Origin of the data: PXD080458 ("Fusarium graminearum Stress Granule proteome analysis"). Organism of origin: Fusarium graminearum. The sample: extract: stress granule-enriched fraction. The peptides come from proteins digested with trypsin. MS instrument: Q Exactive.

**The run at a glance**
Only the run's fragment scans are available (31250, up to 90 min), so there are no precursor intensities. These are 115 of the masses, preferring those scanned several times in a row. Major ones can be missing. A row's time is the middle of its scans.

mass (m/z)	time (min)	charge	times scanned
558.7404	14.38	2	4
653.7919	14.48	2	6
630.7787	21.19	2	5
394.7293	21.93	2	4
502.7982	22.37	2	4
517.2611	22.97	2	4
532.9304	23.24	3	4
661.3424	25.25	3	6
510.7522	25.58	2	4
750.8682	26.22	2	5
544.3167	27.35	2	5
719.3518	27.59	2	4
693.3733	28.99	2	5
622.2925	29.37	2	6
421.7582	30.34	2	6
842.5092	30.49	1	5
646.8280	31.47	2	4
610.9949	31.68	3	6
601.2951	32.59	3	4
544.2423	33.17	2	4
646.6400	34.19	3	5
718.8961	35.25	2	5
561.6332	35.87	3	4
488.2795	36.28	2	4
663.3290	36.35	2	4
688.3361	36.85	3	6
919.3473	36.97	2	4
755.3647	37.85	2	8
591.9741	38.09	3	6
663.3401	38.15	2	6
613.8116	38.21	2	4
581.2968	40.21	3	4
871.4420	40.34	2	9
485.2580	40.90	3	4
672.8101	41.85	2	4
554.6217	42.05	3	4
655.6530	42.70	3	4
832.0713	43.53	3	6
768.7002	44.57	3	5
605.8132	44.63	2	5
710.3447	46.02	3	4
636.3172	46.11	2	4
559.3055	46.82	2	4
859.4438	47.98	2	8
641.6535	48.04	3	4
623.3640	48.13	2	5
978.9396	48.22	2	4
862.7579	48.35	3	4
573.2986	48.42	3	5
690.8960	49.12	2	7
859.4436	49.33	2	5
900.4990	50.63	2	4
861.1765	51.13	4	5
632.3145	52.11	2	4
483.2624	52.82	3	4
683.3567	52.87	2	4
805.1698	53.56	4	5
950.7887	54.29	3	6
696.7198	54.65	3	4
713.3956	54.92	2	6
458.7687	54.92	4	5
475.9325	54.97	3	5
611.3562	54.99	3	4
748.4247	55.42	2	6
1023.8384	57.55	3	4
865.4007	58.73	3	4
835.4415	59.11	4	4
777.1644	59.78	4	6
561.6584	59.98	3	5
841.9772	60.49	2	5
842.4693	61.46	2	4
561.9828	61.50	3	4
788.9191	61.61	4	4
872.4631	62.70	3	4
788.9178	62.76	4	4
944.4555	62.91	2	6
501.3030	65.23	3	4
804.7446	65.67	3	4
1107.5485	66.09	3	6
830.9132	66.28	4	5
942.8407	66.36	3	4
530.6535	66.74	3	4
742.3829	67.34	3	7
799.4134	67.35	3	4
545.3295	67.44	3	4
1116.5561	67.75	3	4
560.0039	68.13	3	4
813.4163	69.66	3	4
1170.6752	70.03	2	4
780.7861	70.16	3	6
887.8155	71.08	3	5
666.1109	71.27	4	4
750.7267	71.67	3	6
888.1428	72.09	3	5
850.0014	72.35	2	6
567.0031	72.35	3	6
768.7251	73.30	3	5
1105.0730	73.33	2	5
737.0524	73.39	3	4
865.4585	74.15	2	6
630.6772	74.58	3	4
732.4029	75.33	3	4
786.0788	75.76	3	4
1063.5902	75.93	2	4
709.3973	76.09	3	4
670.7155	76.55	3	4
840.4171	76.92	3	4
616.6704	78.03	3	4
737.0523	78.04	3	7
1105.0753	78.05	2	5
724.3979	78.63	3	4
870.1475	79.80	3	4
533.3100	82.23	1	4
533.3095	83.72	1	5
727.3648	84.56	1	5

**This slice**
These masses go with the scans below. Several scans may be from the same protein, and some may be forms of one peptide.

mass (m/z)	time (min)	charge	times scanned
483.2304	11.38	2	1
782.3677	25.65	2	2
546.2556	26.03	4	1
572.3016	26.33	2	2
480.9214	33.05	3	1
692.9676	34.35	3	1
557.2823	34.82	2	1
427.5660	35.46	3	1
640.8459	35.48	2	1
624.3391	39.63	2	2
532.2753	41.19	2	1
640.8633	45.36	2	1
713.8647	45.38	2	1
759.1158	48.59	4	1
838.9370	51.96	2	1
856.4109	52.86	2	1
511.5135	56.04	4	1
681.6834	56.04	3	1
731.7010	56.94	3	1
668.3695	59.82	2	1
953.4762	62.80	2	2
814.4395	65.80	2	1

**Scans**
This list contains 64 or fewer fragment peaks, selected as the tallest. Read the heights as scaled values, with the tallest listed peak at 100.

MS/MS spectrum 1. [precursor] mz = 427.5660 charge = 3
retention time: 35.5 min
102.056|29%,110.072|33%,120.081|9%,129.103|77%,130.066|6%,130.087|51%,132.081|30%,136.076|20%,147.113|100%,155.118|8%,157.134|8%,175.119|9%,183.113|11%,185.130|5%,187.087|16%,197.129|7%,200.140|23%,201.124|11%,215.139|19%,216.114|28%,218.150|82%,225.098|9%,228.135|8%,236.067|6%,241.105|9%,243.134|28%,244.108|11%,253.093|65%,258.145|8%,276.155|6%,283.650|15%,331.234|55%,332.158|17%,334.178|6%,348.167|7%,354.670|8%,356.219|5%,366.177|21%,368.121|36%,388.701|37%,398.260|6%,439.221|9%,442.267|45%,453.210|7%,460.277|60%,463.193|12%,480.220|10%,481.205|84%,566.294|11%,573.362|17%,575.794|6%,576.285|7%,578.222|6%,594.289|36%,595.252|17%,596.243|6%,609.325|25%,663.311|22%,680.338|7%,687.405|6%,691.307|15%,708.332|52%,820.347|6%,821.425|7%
Assigned peaks: y(1) at 147.113; y(2) at 218.150; y(3) at 331.234; y(4) at 460.277; y(5) at 573.362; y(6) at 687.405; b(3) at 366.177; b(4) at 481.205; b(4)(2+) at 241.105; b(5) at 594.289; b(6) at 708.332; b(6)(2+) at 354.670; y(1)-H2O at 129.103; y(1)-NH3 at 130.087; y(2)-H2O at 200.140; y(4)-H2O at 442.267; y(10)-NH3(2+) at 575.794; b(3)-H2O at 348.167; b(4)-H2O at 463.193; b(5)-H2O at 576.285; b(6)-NH3 at 691.307; a(2) at 201.124; a(4) at 453.210; a(5) at 566.294; a(6) at 680.338; internal LA-CO at 157.134; internal LA at 185.130; internal IE-CO at 215.139; internal DH-CO at 225.098; internal LN at 228.135; internal IE at 243.134; internal DH at 253.093; internal IEL at 356.219; internal DHD at 368.121; internal HDLN at 480.220; immonium E at 102.056; immonium H at 110.072
Plausible peptides:
1. IDHDLNIELAK (prob. 99%)
Protein: NAD-dependent epimerase/dehydratase domain-containing protein (FUG_LOCUS323999, A0A2H3G4T5, Gibberella zeae)

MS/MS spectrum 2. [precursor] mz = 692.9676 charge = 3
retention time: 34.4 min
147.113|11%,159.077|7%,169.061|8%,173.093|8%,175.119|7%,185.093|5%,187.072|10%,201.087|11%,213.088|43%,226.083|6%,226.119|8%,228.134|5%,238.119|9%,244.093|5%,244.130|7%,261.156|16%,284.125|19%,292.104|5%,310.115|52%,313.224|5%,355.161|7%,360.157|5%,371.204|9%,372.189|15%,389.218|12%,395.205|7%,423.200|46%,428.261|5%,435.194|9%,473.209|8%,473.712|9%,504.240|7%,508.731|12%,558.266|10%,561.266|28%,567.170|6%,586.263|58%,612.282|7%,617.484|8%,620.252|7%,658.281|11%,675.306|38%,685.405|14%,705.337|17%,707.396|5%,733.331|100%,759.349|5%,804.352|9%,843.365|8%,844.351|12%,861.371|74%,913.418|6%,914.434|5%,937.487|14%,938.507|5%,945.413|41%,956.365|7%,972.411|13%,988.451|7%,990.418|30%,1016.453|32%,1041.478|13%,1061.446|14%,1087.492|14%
Assigned peaks: y(1) at 147.113; y(2) at 261.156; y(3) at 389.218; y(4) at 504.240; y(5) at 561.266; y(6) at 675.306; y(7) at 804.352; y(8) at 861.371; y(9) at 990.418; y(10) at 1061.446; b(3) at 310.115; b(4) at 423.200; b(5) at 586.263; b(6) at 733.331; b(8) at 945.413; b(8)(2+) at 473.209; b(9) at 1016.453; b(9)(2+) at 508.731; b(10) at 1087.492; y(2)-NH3 at 244.130; y(3)-H2O at 371.204; y(3)-NH3 at 372.189; y(6)-NH3 at 658.281; y(8)-H2O at 843.365; y(8)-NH3 at 844.351; y(9)-H2O at 972.411; b(3)-H2O at 292.104; a(4) at 395.205; a(5) at 558.266; a(6) at 705.337; a(9) at 988.451; internal DA-CO at 159.077; internal AE-CO at 173.093; internal PD-CO at 185.093; internal DA at 187.072; internal AE at 201.087; internal PD at 213.088; internal EN-H2O at 226.083; internal EN at 244.093; internal PDA at 284.125; internal PDAA at 355.161; internal FPD at 360.157; b(8)(2+) M+1 at 473.712
Plausible peptides:
1. DGHIYFPDAAEGENGDQNK (prob. 99%)
Protein: PCI domain-containing protein (FUG_LOCUS562620, A0A2H3GPT9, Gibberella zeae)

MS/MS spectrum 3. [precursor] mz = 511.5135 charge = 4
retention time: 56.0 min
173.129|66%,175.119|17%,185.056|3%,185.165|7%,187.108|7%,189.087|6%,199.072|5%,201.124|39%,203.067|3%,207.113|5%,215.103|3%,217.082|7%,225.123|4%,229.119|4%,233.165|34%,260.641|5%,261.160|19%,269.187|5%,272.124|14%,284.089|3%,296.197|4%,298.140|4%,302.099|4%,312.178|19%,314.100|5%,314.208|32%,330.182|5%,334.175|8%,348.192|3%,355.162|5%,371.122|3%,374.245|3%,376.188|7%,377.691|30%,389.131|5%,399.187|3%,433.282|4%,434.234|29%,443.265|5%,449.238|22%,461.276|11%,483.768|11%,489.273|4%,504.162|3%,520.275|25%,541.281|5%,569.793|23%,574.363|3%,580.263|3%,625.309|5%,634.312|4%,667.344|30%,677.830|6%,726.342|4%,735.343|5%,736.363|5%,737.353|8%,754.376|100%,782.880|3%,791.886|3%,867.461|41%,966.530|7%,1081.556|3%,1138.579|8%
Assigned peaks: y(1) at 175.119; y(2) at 312.178; y(3) at 449.238; y(3)(2+) at 225.123; y(4) at 520.275; y(4)(2+) at 260.641; y(5) at 667.344; y(5)(2+) at 334.175; y(6) at 754.376; y(6)(2+) at 377.691; y(7) at 867.461; y(7)(2+) at 434.234; y(8) at 966.530; y(8)(2+) at 483.768; y(9) at 1081.556; y(9)(2+) at 541.281; y(10) at 1138.579; y(10)(2+) at 569.793; y(11)(2+) at 634.312; y(12)(2+) at 677.830; y(13)(2+) at 735.343; y(14)(2+) at 791.886; b(2) at 201.124; b(3) at 314.208; b(4) at 461.276; b(5) at 574.363; y(6)-H2O at 736.363; y(6)-NH3 at 737.353; y(11)-H2O(2+) at 625.309; y(13)-H2O(2+) at 726.342; y(14)-H2O(2+) at 782.880; b(3)-H2O at 296.197; b(4)-H2O at 443.265; a(2) at 173.129; a(4) at 433.282; internal DS-H2O at 185.056; internal DV-CO at 187.108; internal SE-CO at 189.087; internal SE-H2O at 199.072; internal DS at 203.067; internal DV at 215.103; internal SE at 217.082; internal LD at 229.119; internal LF-CO at 233.165; internal LF at 261.160; internal GDV at 272.124; internal EGD-H2O at 284.089; internal EGD at 302.099; internal ISF-H2O at 330.182; internal ISF at 348.192; internal LLF at 374.245; internal FLD at 376.188; internal DSEG at 389.131; internal LFLD at 489.273
Plausible peptides:
1. SLLFLDSEGDVISFAHHR (prob. 99%)
Protein: PCI domain-containing protein (FUG_LOCUS562620, A0A2H3GPT9, Gibberella zeae)

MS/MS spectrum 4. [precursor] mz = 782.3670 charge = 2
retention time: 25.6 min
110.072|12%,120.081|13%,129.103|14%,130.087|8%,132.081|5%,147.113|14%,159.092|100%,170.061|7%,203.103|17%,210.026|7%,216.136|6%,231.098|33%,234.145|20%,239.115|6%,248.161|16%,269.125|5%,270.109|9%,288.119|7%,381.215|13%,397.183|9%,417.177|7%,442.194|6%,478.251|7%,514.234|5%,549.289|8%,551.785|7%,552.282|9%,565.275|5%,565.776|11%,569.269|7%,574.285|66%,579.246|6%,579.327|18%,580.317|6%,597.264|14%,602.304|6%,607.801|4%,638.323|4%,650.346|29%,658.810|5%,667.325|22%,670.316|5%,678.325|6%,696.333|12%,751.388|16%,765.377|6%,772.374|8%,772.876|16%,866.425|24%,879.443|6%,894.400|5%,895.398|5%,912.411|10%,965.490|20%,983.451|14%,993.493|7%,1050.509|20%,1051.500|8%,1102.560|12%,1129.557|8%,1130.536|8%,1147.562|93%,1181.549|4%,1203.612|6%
Assigned peaks: y(1) at 147.113; y(2) at 248.161; y(4) at 478.251; y(5) at 549.289; y(7) at 751.388; y(8) at 879.443; y(9) at 993.493; y(10) at 1050.509; y(11) at 1147.562; y(11)(2+) at 574.285; y(12)(2+) at 667.325; b(2) at 231.098; b(3) at 417.177; b(4) at 514.234; y(1)-H2O at 129.103; y(1)-NH3 at 130.087; y(11)-H2O at 1129.557; y(11)-NH3 at 1130.536; y(11)-H2O(2+) at 565.275; y(11)-NH3(2+) at 565.776; y(12)-NH3(2+) at 658.810; a(2) at 203.103; internal PGN at 269.125; internal PGNQ at 397.183; immonium W at 159.092
Plausible peptides:
1. TEWPGNQTTATETK (prob. 99%)
Protein: NAD-dependent epimerase/dehydratase domain-containing protein (FUG_LOCUS323999, A0A2H3G4T5, Gibberella zeae)

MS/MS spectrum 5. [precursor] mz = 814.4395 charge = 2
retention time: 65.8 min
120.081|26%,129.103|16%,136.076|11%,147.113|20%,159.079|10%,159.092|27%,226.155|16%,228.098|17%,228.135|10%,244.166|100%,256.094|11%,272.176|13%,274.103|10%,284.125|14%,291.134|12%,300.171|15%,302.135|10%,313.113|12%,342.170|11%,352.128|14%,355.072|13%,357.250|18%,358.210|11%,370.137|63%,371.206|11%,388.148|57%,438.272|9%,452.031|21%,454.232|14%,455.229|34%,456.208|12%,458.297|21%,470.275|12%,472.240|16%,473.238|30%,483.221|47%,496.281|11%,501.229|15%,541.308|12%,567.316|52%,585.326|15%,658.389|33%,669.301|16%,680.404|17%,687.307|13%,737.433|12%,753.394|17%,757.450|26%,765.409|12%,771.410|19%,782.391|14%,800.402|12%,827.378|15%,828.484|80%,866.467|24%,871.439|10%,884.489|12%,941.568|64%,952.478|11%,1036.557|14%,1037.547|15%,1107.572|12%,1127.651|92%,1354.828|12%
Assigned peaks: y(1) at 147.113; y(2) at 244.166; y(3) at 357.250; y(4) at 458.297; y(6) at 658.389; y(7) at 757.450; y(8) at 828.484; y(9) at 941.568; y(10) at 1127.651; b(3) at 274.103; b(5) at 388.148; b(6) at 501.229; b(7) at 687.307; b(8) at 800.402; b(9) at 871.439; y(1)-H2O at 129.103; y(2)-H2O at 226.155; b(3)-H2O at 256.094; b(4)-H2O at 313.113; b(5)-H2O at 370.137; b(6)-H2O at 483.221; b(7)-H2O at 669.301; b(8)-H2O at 782.391; b(10)-H2O at 952.478; a(6) at 473.238; internal GGI at 228.135; internal IW-CO at 272.176; internal AET-H2O at 284.125; internal IW at 300.171; internal AET at 302.135; internal WIA at 371.206; internal GIWI at 470.275; immonium W at 159.092
Plausible peptides:
1. DGTGGIWIAVAETIPK (prob. 99%)
Protein: Amine oxidase domain-containing protein (FUG_LOCUS355956, A0A2H3FLX4, Gibberella zeae)

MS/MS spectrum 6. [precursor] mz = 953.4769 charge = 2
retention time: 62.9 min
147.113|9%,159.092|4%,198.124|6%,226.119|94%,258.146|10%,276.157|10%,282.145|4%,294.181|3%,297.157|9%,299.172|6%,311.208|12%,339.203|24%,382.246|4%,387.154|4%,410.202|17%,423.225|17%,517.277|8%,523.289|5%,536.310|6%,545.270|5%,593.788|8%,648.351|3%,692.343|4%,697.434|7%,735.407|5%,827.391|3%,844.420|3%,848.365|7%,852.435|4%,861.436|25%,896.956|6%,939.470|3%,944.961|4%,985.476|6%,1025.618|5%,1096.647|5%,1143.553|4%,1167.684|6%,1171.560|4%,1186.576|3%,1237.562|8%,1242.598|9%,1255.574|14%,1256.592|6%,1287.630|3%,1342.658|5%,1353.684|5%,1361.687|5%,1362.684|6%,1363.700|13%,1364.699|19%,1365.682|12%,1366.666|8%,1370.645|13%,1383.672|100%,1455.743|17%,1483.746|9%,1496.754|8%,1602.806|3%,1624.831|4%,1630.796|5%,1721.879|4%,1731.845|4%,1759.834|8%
Assigned peaks: -
Plausible peptides: unknown

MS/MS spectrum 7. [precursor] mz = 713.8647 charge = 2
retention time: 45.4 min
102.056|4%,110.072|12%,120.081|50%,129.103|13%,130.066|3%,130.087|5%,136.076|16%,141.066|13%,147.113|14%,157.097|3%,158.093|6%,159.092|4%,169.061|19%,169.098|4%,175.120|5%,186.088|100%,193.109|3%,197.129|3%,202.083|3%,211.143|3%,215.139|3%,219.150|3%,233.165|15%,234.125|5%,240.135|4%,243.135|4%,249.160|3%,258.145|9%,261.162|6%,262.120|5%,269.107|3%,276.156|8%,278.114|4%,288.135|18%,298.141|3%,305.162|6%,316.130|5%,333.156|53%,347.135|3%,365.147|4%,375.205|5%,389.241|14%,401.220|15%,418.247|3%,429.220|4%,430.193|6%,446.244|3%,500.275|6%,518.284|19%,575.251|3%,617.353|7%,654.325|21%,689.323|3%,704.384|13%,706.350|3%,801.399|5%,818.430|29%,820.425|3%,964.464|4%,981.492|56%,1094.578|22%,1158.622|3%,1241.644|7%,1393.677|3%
Assigned peaks: y(1) at 147.113; y(2) at 276.156; y(3) at 389.241; y(4) at 518.284; y(5) at 617.353; y(6) at 704.384; y(7) at 818.430; y(8) at 981.492; y(9) at 1094.578; y(10) at 1241.644; b(2) at 186.088; b(3) at 333.156; b(4) at 446.244; y(1)-H2O at 129.103; y(1)-NH3 at 130.087; y(2)-H2O at 258.145; y(4)-H2O at 500.275; y(7)-NH3 at 801.399; y(8)-NH3 at 964.464; b(2)-NH3 at 169.061; b(3)-NH3 at 316.130; a(2) at 158.093; a(3) at 305.162; a(4) at 418.247; internal NS at 202.083; internal EL-CO at 215.139; internal FL-CO at 233.165; internal NF-CO at 234.125; internal EL at 243.135; internal FL at 261.162; internal NF at 262.120; internal YN at 278.114; internal YNS-H2O at 347.135; internal YNS at 365.147; internal NFL at 375.205; internal NSVE at 430.193; immonium E at 102.056; immonium F at 120.081; immonium Y at 136.076
Plausible peptides:
1. ANFLYNSVELEK (prob. 99%)
Protein: Ubiquitin carboxyl-terminal hydrolase (FUG_LOCUS55265, A0A2H3FNS3, Gibberella zeae)

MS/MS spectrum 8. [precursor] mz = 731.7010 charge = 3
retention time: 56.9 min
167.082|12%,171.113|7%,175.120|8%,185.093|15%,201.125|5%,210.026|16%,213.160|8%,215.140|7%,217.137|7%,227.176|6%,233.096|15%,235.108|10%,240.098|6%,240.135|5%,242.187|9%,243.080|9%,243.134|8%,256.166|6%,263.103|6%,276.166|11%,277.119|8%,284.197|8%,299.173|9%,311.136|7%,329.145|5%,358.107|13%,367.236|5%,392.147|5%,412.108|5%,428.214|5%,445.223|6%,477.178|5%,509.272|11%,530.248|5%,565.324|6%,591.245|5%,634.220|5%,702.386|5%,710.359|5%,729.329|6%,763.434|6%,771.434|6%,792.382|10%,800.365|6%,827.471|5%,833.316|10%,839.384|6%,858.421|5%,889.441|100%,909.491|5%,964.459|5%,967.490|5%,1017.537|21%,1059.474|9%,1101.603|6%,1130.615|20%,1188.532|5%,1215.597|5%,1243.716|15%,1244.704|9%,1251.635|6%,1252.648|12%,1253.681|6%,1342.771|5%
Assigned peaks: y(1) at 175.120; y(7) at 792.382; y(8) at 889.441; y(8)(2+) at 445.223; y(9) at 1017.537; y(9)(2+) at 509.272; y(10) at 1130.615; y(11) at 1243.716; y(12) at 1342.771; y(14)(2+) at 771.434; y(16)(2+) at 909.491; b(2)-H2O at 243.080; b(3)-H2O at 358.107; b(5)-H2O at 634.220; b(7)-H2O at 833.316; a(2) at 233.096; internal AV at 171.113; internal VI at 213.160; internal IL at 227.176; internal DF-CO at 235.108; internal LK at 242.187; internal DF at 263.103; internal FE at 277.119; internal AVI at 284.197; internal QAV at 299.173; internal EQA-H2O at 311.136; internal EQA at 329.145; internal DFE at 392.147; internal EQAV at 428.214; internal PGMIM at 530.248
Plausible peptides:
1. EMDFEQAVILKPGMIMGQR (prob. 99%)
Protein: NAD-dependent epimerase/dehydratase domain-containing protein (FUG_LOCUS323999, A0A2H3G4T5, Gibberella zeae)

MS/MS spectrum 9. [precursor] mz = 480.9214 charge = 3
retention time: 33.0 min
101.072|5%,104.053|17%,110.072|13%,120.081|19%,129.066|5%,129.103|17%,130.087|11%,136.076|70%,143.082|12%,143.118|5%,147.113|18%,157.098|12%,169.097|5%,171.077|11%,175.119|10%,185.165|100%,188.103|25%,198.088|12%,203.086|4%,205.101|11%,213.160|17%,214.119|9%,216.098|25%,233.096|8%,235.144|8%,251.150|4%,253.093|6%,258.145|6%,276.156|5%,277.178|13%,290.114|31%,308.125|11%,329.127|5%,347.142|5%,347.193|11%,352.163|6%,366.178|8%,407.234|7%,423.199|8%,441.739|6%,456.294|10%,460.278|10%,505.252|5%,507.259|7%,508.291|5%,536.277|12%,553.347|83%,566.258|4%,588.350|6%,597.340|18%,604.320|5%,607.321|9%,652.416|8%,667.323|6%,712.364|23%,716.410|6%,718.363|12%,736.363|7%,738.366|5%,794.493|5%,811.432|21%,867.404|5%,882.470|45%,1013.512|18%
Assigned peaks: y(1) at 147.113; y(2) at 276.156; y(3) at 347.193; y(4) at 460.278; y(5) at 597.340; y(6) at 712.364; y(7) at 811.432; y(8) at 882.470; y(8)(2+) at 441.739; y(9) at 1013.512; y(9)(2+) at 507.259; b(2) at 213.160; y(1)-H2O at 129.103; y(1)-NH3 at 130.087; y(2)-H2O at 258.145; a(2) at 185.165; internal NTM-H2O at 329.127; internal NTM at 347.142; internal VDH at 352.163; internal DHL at 366.178; internal AVDH at 423.199; immonium M at 104.053; immonium H at 110.072
Plausible peptides:
1. LVNTMAVDHLAEK (prob. 99%)
Protein: Amine oxidase domain-containing protein (FUG_LOCUS355956, A0A2H3FLX4, Gibberella zeae)

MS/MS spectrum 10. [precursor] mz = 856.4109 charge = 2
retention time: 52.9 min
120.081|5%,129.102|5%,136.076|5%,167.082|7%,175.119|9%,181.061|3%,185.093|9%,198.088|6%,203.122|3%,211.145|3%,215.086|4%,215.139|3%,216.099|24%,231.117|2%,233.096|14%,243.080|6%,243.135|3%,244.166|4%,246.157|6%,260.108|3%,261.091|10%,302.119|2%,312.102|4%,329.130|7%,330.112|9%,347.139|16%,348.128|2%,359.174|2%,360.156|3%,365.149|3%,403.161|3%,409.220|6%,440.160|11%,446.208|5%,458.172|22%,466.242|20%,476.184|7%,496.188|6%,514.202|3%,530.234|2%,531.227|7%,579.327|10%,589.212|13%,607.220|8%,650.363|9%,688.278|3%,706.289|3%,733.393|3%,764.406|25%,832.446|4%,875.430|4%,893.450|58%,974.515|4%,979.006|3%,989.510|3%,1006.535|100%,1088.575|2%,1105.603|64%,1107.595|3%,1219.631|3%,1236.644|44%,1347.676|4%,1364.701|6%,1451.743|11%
Assigned peaks: y(1) at 175.119; y(2) at 246.157; y(3) at 409.220; y(4) at 466.242; y(5) at 579.327; y(6) at 650.363; y(7) at 764.406; y(8) at 893.450; y(9) at 1006.535; y(10) at 1105.603; y(11) at 1236.644; y(12) at 1364.701; y(13) at 1451.743; b(2) at 261.091; b(4) at 476.184; b(5) at 607.220; b(6) at 706.289; y(9)-NH3 at 989.510; y(10)-NH3 at 1088.575; y(12)-NH3 at 1347.676; b(2)-H2O at 243.080; b(3)-H2O at 330.112; b(4)-H2O at 458.172; b(5)-H2O at 589.212; b(6)-H2O at 688.278; a(2) at 233.096; internal SQ-H2O at 198.088; internal MV-CO at 203.122; internal IE-CO at 215.139; internal SQ at 216.099; internal MV at 231.117; internal IE at 243.135; internal QM at 260.108; internal MSQ-H2O at 329.130; internal MSQ at 347.139; internal QMV at 359.174; internal SQMV at 446.208; immonium Y at 136.076
Plausible peptides:
1. EMSQMVIENALGYAR (prob. 99%)
Protein: PCI domain-containing protein (FUG_LOCUS562620, A0A2H3GPT9, Gibberella zeae)

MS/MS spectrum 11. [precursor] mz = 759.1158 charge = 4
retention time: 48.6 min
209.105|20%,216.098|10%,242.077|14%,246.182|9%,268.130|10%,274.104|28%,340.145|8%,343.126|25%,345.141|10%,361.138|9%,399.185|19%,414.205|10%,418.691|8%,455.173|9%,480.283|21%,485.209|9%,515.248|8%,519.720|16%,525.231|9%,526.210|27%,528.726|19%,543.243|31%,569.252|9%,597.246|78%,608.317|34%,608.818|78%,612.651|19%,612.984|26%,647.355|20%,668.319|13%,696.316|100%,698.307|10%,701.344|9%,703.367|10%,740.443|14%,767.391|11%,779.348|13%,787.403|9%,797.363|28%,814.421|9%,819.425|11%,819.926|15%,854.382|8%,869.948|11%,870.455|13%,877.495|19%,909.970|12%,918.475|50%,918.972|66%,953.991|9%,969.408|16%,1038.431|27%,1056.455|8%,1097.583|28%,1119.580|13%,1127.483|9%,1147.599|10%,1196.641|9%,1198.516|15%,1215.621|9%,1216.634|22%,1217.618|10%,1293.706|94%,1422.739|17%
Assigned peaks: y(2) at 246.182; y(4) at 480.283; y(6) at 740.443; y(7) at 877.495; y(9) at 1097.583; y(10) at 1196.641; y(11) at 1293.706; y(11)(2+) at 647.355; y(12) at 1422.739; y(14)(2+) at 819.425; y(15)(2+) at 869.948; y(16)(2+) at 918.475; y(16)(3+) at 612.651; y(17)(2+) at 953.991; b(2) at 209.105; b(3) at 340.145; b(4) at 455.173; b(5) at 526.210; b(6) at 597.246; b(7) at 696.316; b(8) at 797.363; b(8)(2+) at 399.185; b(9) at 854.382; b(10) at 969.408; b(10)(2+) at 485.209; b(11) at 1056.455; b(11)(2+) at 528.726; b(12) at 1127.483; b(13) at 1198.516; y(12)-NH3(2+) at 703.367; y(13)-NH3(2+) at 767.391; b(8)-H2O at 779.348; b(9)-H2O(2+) at 418.691; b(11)-H2O at 1038.431; b(11)-H2O(2+) at 519.720; a(6) at 569.252; a(7) at 668.319; internal SQ at 216.098; internal TGD at 274.104; internal SQE at 345.141; internal TGDS at 361.138; internal PTSQE at 543.243; internal PVGYHF at 701.344; y(16)(3+) M+1 at 612.984; y(14)(2+) M+1 at 819.926; y(15)(2+) M+1 at 870.455; y(16)(2+) M+1 at 918.972
Plausible peptides:
1. AHMDAAVTGDSAAPTSQEPVGYHFISFVK (prob. 99%)
Protein: Ubiquitin carboxyl-terminal hydrolase (FUG_LOCUS55265, A0A2H3FNS3, Gibberella zeae)

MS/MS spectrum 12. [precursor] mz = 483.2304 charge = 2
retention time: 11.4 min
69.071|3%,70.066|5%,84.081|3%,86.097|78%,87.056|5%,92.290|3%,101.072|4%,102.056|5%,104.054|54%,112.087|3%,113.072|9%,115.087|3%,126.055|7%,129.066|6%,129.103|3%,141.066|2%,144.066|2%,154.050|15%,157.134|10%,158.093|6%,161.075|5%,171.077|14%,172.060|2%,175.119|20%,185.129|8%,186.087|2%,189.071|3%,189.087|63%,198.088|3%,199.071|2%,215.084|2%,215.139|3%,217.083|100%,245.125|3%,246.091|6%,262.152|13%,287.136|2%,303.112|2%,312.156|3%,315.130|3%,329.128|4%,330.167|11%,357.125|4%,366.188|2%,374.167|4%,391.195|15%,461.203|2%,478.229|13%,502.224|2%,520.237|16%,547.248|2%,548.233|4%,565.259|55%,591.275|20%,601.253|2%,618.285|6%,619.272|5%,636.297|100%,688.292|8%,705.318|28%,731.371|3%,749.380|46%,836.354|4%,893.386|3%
Assigned peaks: y(1) at 175.119; y(3) at 391.195; y(4) at 478.229; y(5) at 565.259; y(6) at 636.297; y(7) at 749.380; b(2) at 217.083; b(3) at 330.167; y(1)-NH3 at 158.093; y(2)-NH3 at 287.136; y(3)-NH3 at 374.167; y(4)-NH3 at 461.203; y(5)-H2O at 547.248; y(5)-NH3 at 548.233; y(6)-H2O at 618.285; y(6)-NH3 at 619.272; y(7)-H2O at 731.371; y(7)-H2O(2+) at 366.188; b(2)-H2O at 199.071; b(3)-H2O at 312.156; a(2) at 189.087; internal IA-CO at 157.134; internal IA at 185.129; immonium L/I at 86.097; immonium E at 102.056; immonium R-NH3 at 112.087
Plausible peptides:
1. SEIASSSER (prob. 99%)
Protein: PCI domain-containing protein (FUG_LOCUS562620, A0A2H3GPT9, Gibberella zeae)
Likely interfering peptide: AGMNAEESR (2+), giving b(2) at 129.066; y(2) at 262.152; y(4) at 520.237; y(5) at 591.275; y(6) at 705.318; y(7) at 836.354; y(8) at 893.386

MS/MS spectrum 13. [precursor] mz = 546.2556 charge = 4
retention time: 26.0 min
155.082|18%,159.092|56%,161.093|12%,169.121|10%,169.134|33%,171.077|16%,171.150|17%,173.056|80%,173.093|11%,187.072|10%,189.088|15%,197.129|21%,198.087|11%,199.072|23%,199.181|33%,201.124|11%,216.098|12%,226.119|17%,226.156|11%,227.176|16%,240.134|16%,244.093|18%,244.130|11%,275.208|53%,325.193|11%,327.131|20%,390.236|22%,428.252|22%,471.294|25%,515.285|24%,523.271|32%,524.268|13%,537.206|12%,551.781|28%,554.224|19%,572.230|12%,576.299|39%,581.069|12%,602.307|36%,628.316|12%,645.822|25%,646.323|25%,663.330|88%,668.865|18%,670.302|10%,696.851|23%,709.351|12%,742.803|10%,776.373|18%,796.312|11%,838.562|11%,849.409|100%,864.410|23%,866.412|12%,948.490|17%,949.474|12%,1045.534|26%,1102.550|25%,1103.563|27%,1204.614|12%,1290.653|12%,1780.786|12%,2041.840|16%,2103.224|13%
Assigned peaks: -
Plausible peptides: no confident match

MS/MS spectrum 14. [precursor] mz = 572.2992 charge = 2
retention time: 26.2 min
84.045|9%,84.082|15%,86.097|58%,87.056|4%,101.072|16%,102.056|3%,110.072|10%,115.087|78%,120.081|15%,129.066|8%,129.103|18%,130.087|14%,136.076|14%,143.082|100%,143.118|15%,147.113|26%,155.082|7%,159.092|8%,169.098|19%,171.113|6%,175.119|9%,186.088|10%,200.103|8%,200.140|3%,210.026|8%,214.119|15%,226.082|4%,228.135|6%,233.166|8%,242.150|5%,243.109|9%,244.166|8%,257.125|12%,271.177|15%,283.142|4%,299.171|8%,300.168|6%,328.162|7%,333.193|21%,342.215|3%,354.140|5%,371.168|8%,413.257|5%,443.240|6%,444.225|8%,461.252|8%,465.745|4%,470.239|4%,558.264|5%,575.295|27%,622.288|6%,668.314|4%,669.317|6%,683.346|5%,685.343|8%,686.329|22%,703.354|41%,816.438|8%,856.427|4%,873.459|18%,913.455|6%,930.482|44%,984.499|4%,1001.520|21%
Assigned peaks: y(1) at 147.113; y(2) at 333.193; y(3) at 461.252; y(4) at 575.295; y(5) at 703.354; y(6) at 816.438; y(7) at 873.459; y(8) at 930.482; y(8)(2+) at 465.745; y(9) at 1001.520; b(2) at 143.082; b(3) at 214.119; b(5) at 328.162; b(8) at 683.346; y(1)-H2O at 129.103; y(1)-NH3 at 130.087; y(3)-H2O at 443.240; y(3)-NH3 at 444.225; y(4)-NH3 at 558.264; y(5)-NH3 at 686.329; y(7)-NH3 at 856.427; y(8)-NH3 at 913.455; y(9)-NH3 at 984.499; a(2) at 115.087; a(5) at 300.168; internal AG at 129.066; internal GI-CO at 143.118; internal GI at 171.113; internal AGG at 186.088; internal AAG at 200.103; internal GGI at 228.135; internal IQ at 242.150; internal QN at 243.109; internal AAGG at 257.125; internal GIQ at 299.171; internal QNQ at 371.168; immonium Q-NH3 at 84.045; immonium K-NH3 at 84.082; immonium L/I at 86.097; immonium N at 87.056; immonium Q at 101.072; immonium W at 159.092
Plausible peptides:
1. AAAGGIQNQWK (prob. 99%)
Protein: NAD-dependent epimerase/dehydratase domain-containing protein (FUG_LOCUS323999, A0A2H3G4T5, Gibberella zeae)

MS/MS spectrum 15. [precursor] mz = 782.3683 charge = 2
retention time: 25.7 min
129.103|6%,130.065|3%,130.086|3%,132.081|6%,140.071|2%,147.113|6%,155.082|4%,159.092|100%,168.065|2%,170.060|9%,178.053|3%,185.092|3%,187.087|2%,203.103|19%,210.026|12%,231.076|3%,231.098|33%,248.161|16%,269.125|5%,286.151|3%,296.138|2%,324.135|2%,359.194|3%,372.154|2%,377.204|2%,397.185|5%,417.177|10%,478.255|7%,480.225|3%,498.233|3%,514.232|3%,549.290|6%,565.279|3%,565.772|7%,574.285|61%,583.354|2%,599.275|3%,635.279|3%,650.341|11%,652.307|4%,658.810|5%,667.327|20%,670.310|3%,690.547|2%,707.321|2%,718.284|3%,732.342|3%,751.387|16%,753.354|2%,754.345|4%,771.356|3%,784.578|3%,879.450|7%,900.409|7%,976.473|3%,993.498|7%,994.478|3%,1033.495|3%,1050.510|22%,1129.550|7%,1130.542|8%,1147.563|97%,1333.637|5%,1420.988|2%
The same precursor as scan 4 and at about the same time. Shared peaks include scan 4's y(5), y(7), y(8), y(9), y(10), y(11), y(11)(2+) and y(12)(2+).
Assigned peaks: y(1) at 147.113; y(2) at 248.161; y(3) at 377.204; y(4) at 478.255; y(5) at 549.290; y(6) at 650.341; y(7) at 751.387; y(8) at 879.450; y(9) at 993.498; y(10) at 1050.510; y(11) at 1147.563; y(11)(2+) at 574.285; y(12) at 1333.637; y(12)(2+) at 667.327; b(2) at 231.098; b(3) at 417.177; b(4) at 514.232; y(1)-H2O at 129.103; y(1)-NH3 at 130.086; y(3)-H2O at 359.194; y(9)-NH3 at 976.473; y(10)-NH3 at 1033.495; y(11)-H2O at 1129.550; y(11)-NH3 at 1130.542; y(11)-H2O(2+) at 565.279; y(11)-NH3(2+) at 565.772; y(12)-NH3(2+) at 658.810; a(2) at 203.103; internal PG at 155.082; internal PGN at 269.125; internal PGNQ at 397.185; internal PGNQT at 498.233; immonium W at 159.092
Plausible peptides:
1. TEWPGNQTTATETK (prob. 99%)
Protein: NAD-dependent epimerase/dehydratase domain-containing protein (FUG_LOCUS323999, A0A2H3G4T5, Gibberella zeae)

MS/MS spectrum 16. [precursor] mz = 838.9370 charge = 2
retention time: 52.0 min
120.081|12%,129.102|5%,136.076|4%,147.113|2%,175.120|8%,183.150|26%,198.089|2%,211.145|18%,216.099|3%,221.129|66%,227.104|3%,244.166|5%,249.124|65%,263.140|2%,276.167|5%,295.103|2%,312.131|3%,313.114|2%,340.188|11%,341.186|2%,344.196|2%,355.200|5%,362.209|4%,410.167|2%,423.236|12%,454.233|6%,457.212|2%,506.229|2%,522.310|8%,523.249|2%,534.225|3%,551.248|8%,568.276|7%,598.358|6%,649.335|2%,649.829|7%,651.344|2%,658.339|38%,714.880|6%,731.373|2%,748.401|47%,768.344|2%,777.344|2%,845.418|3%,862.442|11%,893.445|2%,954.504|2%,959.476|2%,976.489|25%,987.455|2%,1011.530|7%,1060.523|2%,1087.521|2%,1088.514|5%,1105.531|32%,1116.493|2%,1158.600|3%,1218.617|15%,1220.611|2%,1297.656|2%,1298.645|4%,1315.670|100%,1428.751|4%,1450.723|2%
Assigned peaks: y(1) at 175.120; y(2) at 276.167; y(3) at 423.236; y(4) at 522.310; y(5) at 651.344; y(6) at 748.401; y(7) at 862.442; y(8) at 976.489; y(9) at 1105.531; y(10) at 1218.617; y(11) at 1315.670; y(11)(2+) at 658.339; y(12) at 1428.751; y(12)(2+) at 714.880; b(2) at 249.124; b(3) at 362.209; y(6)-NH3 at 731.373; y(7)-NH3 at 845.418; y(9)-H2O at 1087.521; y(9)-NH3 at 1088.514; y(11)-H2O at 1297.656; y(11)-NH3 at 1298.645; y(11)-H2O(2+) at 649.335; y(11)-NH3(2+) at 649.829; b(3)-H2O at 344.196; a(2) at 221.129; internal IP-CO at 183.150; internal IP at 211.145; internal PE at 227.104; internal PLE at 340.188; internal PLEN at 454.233; internal PLENN at 568.276; immonium F at 120.081
Plausible peptides:
1. TFIPLENNPEVFTR (prob. 99%)
Protein: Ubiquitin carboxyl-terminal hydrolase (FUG_LOCUS55265, A0A2H3FNS3, Gibberella zeae)

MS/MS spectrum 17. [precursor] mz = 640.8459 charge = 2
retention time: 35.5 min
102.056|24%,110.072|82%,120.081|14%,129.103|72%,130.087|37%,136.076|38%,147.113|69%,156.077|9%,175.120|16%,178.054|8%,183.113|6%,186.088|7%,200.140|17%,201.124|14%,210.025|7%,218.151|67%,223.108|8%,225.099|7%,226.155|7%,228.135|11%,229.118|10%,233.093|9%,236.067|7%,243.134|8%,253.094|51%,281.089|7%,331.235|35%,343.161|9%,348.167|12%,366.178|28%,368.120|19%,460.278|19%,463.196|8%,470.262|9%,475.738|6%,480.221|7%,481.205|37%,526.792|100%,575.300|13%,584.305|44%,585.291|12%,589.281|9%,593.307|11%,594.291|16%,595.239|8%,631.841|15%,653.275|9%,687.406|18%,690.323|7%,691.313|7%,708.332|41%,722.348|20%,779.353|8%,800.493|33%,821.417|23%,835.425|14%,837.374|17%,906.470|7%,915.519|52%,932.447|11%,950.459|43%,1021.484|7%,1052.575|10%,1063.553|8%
The same neutral mass as scan 1, in a different charge state and at about the same time. The peaks in common include scan 1's b(4), b(5), b(6), y(1), y(2), y(3), y(4) and y(6).
Assigned peaks: y(1) at 147.113; y(2) at 218.151; y(3) at 331.235; y(4) at 460.278; y(6) at 687.406; y(7) at 800.493; y(8) at 915.519; y(9) at 1052.575; y(9)(2+) at 526.792; y(10)(2+) at 584.305; b(2) at 229.118; b(3) at 366.178; b(4) at 481.205; b(5) at 594.291; b(6) at 708.332; b(7) at 821.417; b(8) at 950.459; b(8)(2+) at 475.738; b(9) at 1063.553; y(1)-H2O at 129.103; y(1)-NH3 at 130.087; y(2)-H2O at 200.140; y(10)-H2O(2+) at 575.300; b(3)-H2O at 348.167; b(4)-H2O at 463.196; b(6)-H2O at 690.323; b(8)-H2O at 932.447; a(2) at 201.124; precursor-H2O(2+) at 631.841; internal DH-CO at 225.099; internal LN at 228.135; internal IE at 243.134; internal DH at 253.094; internal DLN at 343.161; internal DHD at 368.120; internal LNIE at 470.262; internal HDLN at 480.221; immonium E at 102.056; immonium H at 110.072
Plausible peptides:
1. IDHDLNIELAK (prob. 99%)
Protein: NAD-dependent epimerase/dehydratase domain-containing protein (FUG_LOCUS323999, A0A2H3G4T5, Gibberella zeae)

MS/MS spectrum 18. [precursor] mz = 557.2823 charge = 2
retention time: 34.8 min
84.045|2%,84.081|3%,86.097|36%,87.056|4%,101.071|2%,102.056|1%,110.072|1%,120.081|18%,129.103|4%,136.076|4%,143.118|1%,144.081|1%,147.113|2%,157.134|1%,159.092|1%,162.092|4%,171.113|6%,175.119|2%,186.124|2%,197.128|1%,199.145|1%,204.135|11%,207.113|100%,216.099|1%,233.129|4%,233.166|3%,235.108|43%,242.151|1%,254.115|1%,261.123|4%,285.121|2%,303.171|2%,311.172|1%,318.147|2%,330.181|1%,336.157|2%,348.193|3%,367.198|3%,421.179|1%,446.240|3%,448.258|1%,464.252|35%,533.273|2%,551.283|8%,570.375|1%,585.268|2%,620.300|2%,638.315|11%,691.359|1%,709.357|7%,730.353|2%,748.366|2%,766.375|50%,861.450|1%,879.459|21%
Assigned peaks: y(1) at 147.113; y(2) at 204.135; y(3) at 367.198; y(4) at 464.252; y(5) at 551.283; y(6) at 638.315; y(7) at 709.357; y(8) at 766.375; y(9) at 879.459; b(2) at 235.108; b(3) at 348.193; y(1)-H2O at 129.103; y(2)-H2O at 186.124; y(4)-H2O at 446.240; y(5)-H2O at 533.273; y(6)-H2O at 620.300; y(8)-H2O at 748.366; y(9)-H2O at 861.450; b(3)-H2O at 330.181; a(2) at 207.113; internal LG-CO at 143.118; internal LG at 171.113; internal GAS at 216.099; internal PY-CO at 233.129; internal LGA at 242.151; internal PY at 261.123; internal PYG at 318.147; immonium K-NH3 at 84.081; immonium L/I at 86.097; immonium F at 120.081; immonium Y at 136.076
Plausible peptides:
1. SFLGASSPYGK (prob. 99%)
Protein: NAD-dependent epimerase/dehydratase domain-containing protein (FUG_LOCUS323999, A0A2H3G4T5, Gibberella zeae)

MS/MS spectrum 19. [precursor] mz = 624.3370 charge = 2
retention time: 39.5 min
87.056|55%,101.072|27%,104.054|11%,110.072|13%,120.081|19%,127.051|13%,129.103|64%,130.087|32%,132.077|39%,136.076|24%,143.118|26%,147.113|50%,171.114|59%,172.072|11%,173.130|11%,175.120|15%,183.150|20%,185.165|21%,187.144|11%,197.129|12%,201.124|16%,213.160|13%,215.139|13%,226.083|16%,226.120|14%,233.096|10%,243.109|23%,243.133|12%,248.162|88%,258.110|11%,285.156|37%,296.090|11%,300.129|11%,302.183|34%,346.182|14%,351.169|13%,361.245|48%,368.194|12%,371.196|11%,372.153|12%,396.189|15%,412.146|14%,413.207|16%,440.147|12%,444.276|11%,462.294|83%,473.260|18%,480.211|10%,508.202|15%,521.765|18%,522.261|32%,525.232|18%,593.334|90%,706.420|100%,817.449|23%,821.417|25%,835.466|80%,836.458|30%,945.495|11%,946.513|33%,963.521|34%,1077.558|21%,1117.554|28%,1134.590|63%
Assigned peaks: y(1) at 147.113; y(2) at 248.162; y(3) at 361.245; y(4) at 462.294; y(5) at 593.334; y(6) at 706.420; y(7) at 835.466; y(8) at 963.521; y(9) at 1077.558; y(10) at 1134.590; b(2) at 171.114; b(3) at 285.156; y(1)-H2O at 129.103; y(1)-NH3 at 130.087; y(7)-H2O at 817.449; y(8)-H2O(2+) at 473.260; y(10)-NH3 at 1117.554; b(4)-NH3 at 396.189; b(5)-NH3 at 525.232; a(2) at 143.118; internal GN at 172.072; internal TL-CO at 187.144; internal TL-H2O at 197.129; internal TL at 215.139; internal MT at 233.096; internal NQ at 243.109; internal EL at 243.133; internal QE at 258.110; internal GNQ at 300.129; internal LMT at 346.182; internal QEL at 371.196; internal NQE at 372.153; immonium N at 87.056; immonium Q at 101.072; immonium M at 104.054
Plausible peptides:
1. LGNQELMTLTK (prob. 99%)
Protein: Amine oxidase domain-containing protein (FUG_LOCUS355956, A0A2H3FLX4, Gibberella zeae)

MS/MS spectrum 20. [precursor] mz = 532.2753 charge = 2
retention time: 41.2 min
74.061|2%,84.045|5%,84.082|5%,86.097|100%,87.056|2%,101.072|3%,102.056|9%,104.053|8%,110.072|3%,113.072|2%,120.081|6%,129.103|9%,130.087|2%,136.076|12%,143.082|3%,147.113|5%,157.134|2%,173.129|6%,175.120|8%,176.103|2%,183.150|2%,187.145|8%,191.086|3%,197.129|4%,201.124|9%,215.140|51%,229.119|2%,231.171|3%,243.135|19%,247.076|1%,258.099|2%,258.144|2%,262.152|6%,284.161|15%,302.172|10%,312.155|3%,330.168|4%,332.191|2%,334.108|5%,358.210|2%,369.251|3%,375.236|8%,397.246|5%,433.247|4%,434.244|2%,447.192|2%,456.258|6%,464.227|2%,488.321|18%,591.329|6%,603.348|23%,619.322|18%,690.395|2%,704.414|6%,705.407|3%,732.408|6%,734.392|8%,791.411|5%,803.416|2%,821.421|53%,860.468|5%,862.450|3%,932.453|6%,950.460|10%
Assigned peaks: y(1) at 175.120; y(2) at 262.152; y(3) at 375.236; y(4) at 488.321; y(5) at 603.348; y(6) at 734.392; y(7) at 821.421; y(8) at 950.460; b(2) at 243.135; b(3) at 330.168; y(3)-NH3 at 358.210; y(7)-H2O at 803.416; y(8)-H2O at 932.453; b(3)-H2O at 312.155; a(2) at 215.140; internal LS-CO at 173.129; internal LS at 201.124; internal DI at 229.119; internal MD at 247.076; internal SMD at 334.108; internal SMDI at 447.192; immonium E-H2O at 84.045; immonium L/I at 86.097; immonium E at 102.056; immonium M at 104.053
Plausible peptides:
1. LESMDILSR (prob. 99%)
Protein: Amine oxidase domain-containing protein (FUG_LOCUS355956, A0A2H3FLX4, Gibberella zeae)

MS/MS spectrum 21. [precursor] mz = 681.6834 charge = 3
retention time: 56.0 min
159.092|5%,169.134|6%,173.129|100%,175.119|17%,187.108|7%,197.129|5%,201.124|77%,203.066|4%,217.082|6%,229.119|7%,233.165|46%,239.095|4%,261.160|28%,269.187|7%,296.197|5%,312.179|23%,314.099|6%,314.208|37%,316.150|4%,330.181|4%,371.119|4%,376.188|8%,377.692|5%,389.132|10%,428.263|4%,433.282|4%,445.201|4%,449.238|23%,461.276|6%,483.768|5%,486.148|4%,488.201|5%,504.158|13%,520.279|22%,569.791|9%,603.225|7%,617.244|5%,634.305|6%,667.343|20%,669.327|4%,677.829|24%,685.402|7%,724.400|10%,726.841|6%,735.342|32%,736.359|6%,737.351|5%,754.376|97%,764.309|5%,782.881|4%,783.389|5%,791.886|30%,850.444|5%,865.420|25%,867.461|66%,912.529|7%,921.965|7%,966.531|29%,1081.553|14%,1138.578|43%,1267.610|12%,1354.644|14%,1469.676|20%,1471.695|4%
Same neutral mass as scan 3, in a different charge state and at about the same time. The peaks in common include that scan's y(8), y(8)(2+), y(9), y(10), y(10)(2+), y(12)(2+), y(13)(2+) and y(14)(2+).
Assigned peaks: y(1) at 175.119; y(2) at 312.179; y(3) at 449.238; y(4) at 520.279; y(5) at 667.343; y(6) at 754.376; y(6)(2+) at 377.692; y(7) at 867.461; y(8) at 966.531; y(8)(2+) at 483.768; y(9) at 1081.553; y(10) at 1138.578; y(10)(2+) at 569.791; y(11) at 1267.610; y(12) at 1354.644; y(12)(2+) at 677.829; y(13) at 1469.676; y(13)(2+) at 735.342; y(14)(2+) at 791.886; y(15)(2+) at 865.420; y(16)(2+) at 921.965; b(2) at 201.124; b(3) at 314.208; b(4) at 461.276; y(6)-H2O at 736.359; y(6)-NH3 at 737.351; y(14)-H2O(2+) at 782.881; b(3)-H2O at 296.197; a(2) at 173.129; a(4) at 433.282; internal DS at 203.066; internal SE at 217.082; internal LD at 229.119; internal LF-CO at 233.165; internal LF at 261.160; internal LDS at 316.150; internal FLD at 376.188; internal DSEG at 389.132; y(14)-H2O(2+) M+1 at 783.389
Plausible peptides:
1. SLLFLDSEGDVISFAHHR (prob. 99%)
Protein: PCI domain-containing protein (FUG_LOCUS562620, A0A2H3GPT9, Gibberella zeae)

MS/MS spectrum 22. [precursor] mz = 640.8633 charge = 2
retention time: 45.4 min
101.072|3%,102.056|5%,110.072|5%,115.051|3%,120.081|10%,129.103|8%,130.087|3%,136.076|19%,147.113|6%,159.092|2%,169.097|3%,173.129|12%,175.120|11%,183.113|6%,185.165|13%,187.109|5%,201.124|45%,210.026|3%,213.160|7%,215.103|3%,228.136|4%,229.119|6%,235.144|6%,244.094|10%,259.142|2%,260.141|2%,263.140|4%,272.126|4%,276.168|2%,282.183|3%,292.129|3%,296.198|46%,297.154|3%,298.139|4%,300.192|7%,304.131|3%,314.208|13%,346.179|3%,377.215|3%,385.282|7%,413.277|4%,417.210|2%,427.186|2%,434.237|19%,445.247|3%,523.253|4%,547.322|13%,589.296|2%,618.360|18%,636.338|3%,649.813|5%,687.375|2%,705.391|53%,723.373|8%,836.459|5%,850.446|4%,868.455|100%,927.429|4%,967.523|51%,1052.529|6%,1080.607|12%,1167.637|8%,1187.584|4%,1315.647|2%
Assigned peaks: y(1) at 175.120; y(2) at 276.168; y(3) at 377.215; y(4) at 434.237; y(5) at 547.322; y(6) at 618.360; y(7) at 705.391; y(8) at 868.455; y(9) at 967.523; y(10) at 1080.607; y(11) at 1167.637; b(2) at 201.124; b(3) at 314.208; b(4) at 413.277; y(2)-NH3 at 259.142; y(4)-NH3 at 417.210; y(7)-H2O at 687.375; y(8)-H2O at 850.446; b(2)-H2O at 183.113; b(3)-H2O at 296.198; a(2) at 173.129; a(4) at 385.282; internal IV-CO at 185.165; internal IV at 213.160; internal VY-CO at 235.144; internal VY at 263.140; internal SIV-H2O at 282.183; internal SIV at 300.192; immonium Y at 136.076
Plausible peptides:
1. LSIVYSALGTTR (prob. 99%)
Protein: NAD-dependent epimerase/dehydratase domain-containing protein (FUG_LOCUS323999, A0A2H3G4T5, Gibberella zeae)

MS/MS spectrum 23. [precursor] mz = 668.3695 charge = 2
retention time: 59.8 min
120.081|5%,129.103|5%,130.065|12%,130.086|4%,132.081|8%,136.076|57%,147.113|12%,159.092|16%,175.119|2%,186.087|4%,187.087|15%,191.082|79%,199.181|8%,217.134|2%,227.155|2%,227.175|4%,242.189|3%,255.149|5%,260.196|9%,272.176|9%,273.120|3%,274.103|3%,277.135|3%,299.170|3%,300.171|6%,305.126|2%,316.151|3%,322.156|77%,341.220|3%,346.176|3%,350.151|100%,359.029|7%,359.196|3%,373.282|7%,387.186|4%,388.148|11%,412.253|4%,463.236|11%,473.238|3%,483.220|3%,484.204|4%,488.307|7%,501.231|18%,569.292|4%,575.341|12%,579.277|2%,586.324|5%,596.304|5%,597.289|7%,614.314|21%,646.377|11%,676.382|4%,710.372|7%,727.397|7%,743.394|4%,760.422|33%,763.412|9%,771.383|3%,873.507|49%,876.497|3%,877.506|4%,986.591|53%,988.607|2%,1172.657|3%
Assigned peaks: y(1) at 147.113; y(2) at 260.196; y(3) at 373.282; y(4) at 488.307; y(5) at 575.341; y(6) at 646.377; y(7) at 760.422; y(8) at 873.507; y(9) at 986.591; b(2) at 350.151; b(3) at 463.236; y(1)-H2O at 129.103; y(1)-NH3 at 130.086; y(2)-H2O at 242.189; b(6)-H2O at 743.394; a(2) at 322.156; internal NA at 186.087; internal IL-CO at 199.181; internal IL at 227.175; internal WI-CO at 272.176; internal NAS at 273.120; internal ASD at 274.103; internal LNA at 299.170; internal WI at 300.171; internal SDI at 316.151; internal ILN at 341.220; internal ASDI at 387.186; internal NASD at 388.148; immonium Y at 136.076; immonium W at 159.092
Plausible peptides:
1. YWILNASDIIK (prob. 99%)
Protein: NAD-dependent epimerase/dehydratase domain-containing protein (FUG_LOCUS323999, A0A2H3G4T5, Gibberella zeae)

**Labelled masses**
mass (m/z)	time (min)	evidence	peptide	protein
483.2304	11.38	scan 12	SEIASSSER	PCI domain-containing protein (A0A2H3GPT9)
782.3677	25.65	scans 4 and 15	TEWPGNQTTATETK	NAD-dependent epimerase/dehydratase domain-containing protein (A0A2H3G4T5)
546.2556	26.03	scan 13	unknown	-
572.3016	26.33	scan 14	AAAGGIQNQWK	NAD-dependent epimerase/dehydratase domain-containing protein (A0A2H3G4T5)
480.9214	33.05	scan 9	LVNTMAVDHLAEK	Amine oxidase domain-containing protein (A0A2H3FLX4)
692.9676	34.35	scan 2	DGHIYFPDAAEGENGDQNK	PCI domain-containing protein (A0A2H3GPT9)
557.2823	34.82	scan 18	SFLGASSPYGK	NAD-dependent epimerase/dehydratase domain-containing protein (A0A2H3G4T5)
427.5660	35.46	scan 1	IDHDLNIELAK	NAD-dependent epimerase/dehydratase domain-containing protein (A0A2H3G4T5)
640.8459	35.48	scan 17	IDHDLNIELAK	NAD-dependent epimerase/dehydratase domain-containing protein (A0A2H3G4T5)
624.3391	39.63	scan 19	LGNQELMTLTK	Amine oxidase domain-containing protein (A0A2H3FLX4)
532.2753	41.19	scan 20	LESMDILSR	Amine oxidase domain-containing protein (A0A2H3FLX4)
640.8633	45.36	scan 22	LSIVYSALGTTR	NAD-dependent epimerase/dehydratase domain-containing protein (A0A2H3G4T5)
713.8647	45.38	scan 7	ANFLYNSVELEK	Ubiquitin carboxyl-terminal hydrolase (A0A2H3FNS3)
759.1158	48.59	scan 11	AHMDAAVTGDSAAPTSQEPVGYHFISFVK	Ubiquitin carboxyl-terminal hydrolase (A0A2H3FNS3)
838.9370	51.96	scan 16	TFIPLENNPEVFTR	Ubiquitin carboxyl-terminal hydrolase (A0A2H3FNS3)
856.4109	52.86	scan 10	EMSQMVIENALGYAR	PCI domain-containing protein (A0A2H3GPT9)
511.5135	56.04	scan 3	SLLFLDSEGDVISFAHHR	PCI domain-containing protein (A0A2H3GPT9)
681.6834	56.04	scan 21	SLLFLDSEGDVISFAHHR	PCI domain-containing protein (A0A2H3GPT9)
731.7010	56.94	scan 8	EMDFEQAVILKPGMIMGQR	NAD-dependent epimerase/dehydratase domain-containing protein (A0A2H3G4T5)
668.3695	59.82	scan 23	YWILNASDIIK	NAD-dependent epimerase/dehydratase domain-containing protein (A0A2H3G4T5)
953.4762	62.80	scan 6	unknown	-
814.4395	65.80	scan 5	DGTGGIWIAVAETIPK	Amine oxidase domain-containing protein (A0A2H3FLX4)

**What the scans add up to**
- Scans 1, 4, 8, 14, 15, 17, 18, 22 and 23: 7 peptides of NAD-dependent epimerase/dehydratase domain-containing protein (FUG_LOCUS323999, A0A2H3G4T5, Gibberella zeae). These scans cover residues 68-101, 121-131, 142-160, 215-225 and 229-242 of its 247 residues.
- Scans 2, 3, 10, 12 and 21: 4 peptides of PCI domain-containing protein (FUG_LOCUS562620, A0A2H3GPT9, Gibberella zeae). These scans cover residues 188-196, 208-225 and 231-264 of its 270 residues.
- Scans 5, 9, 19 and 20: 4 peptides of Amine oxidase domain-containing protein (FUG_LOCUS355956, A0A2H3FLX4, Gibberella zeae). These scans cover residues 214-229, 263-286 and 435-443 of its 516 residues.
- Scans 7, 11 and 16: 3 peptides of Ubiquitin carboxyl-terminal hydrolase (FUG_LOCUS55265, A0A2H3FNS3, Gibberella zeae). These scans cover residues 16-29 and 148-188 of its 251 residues.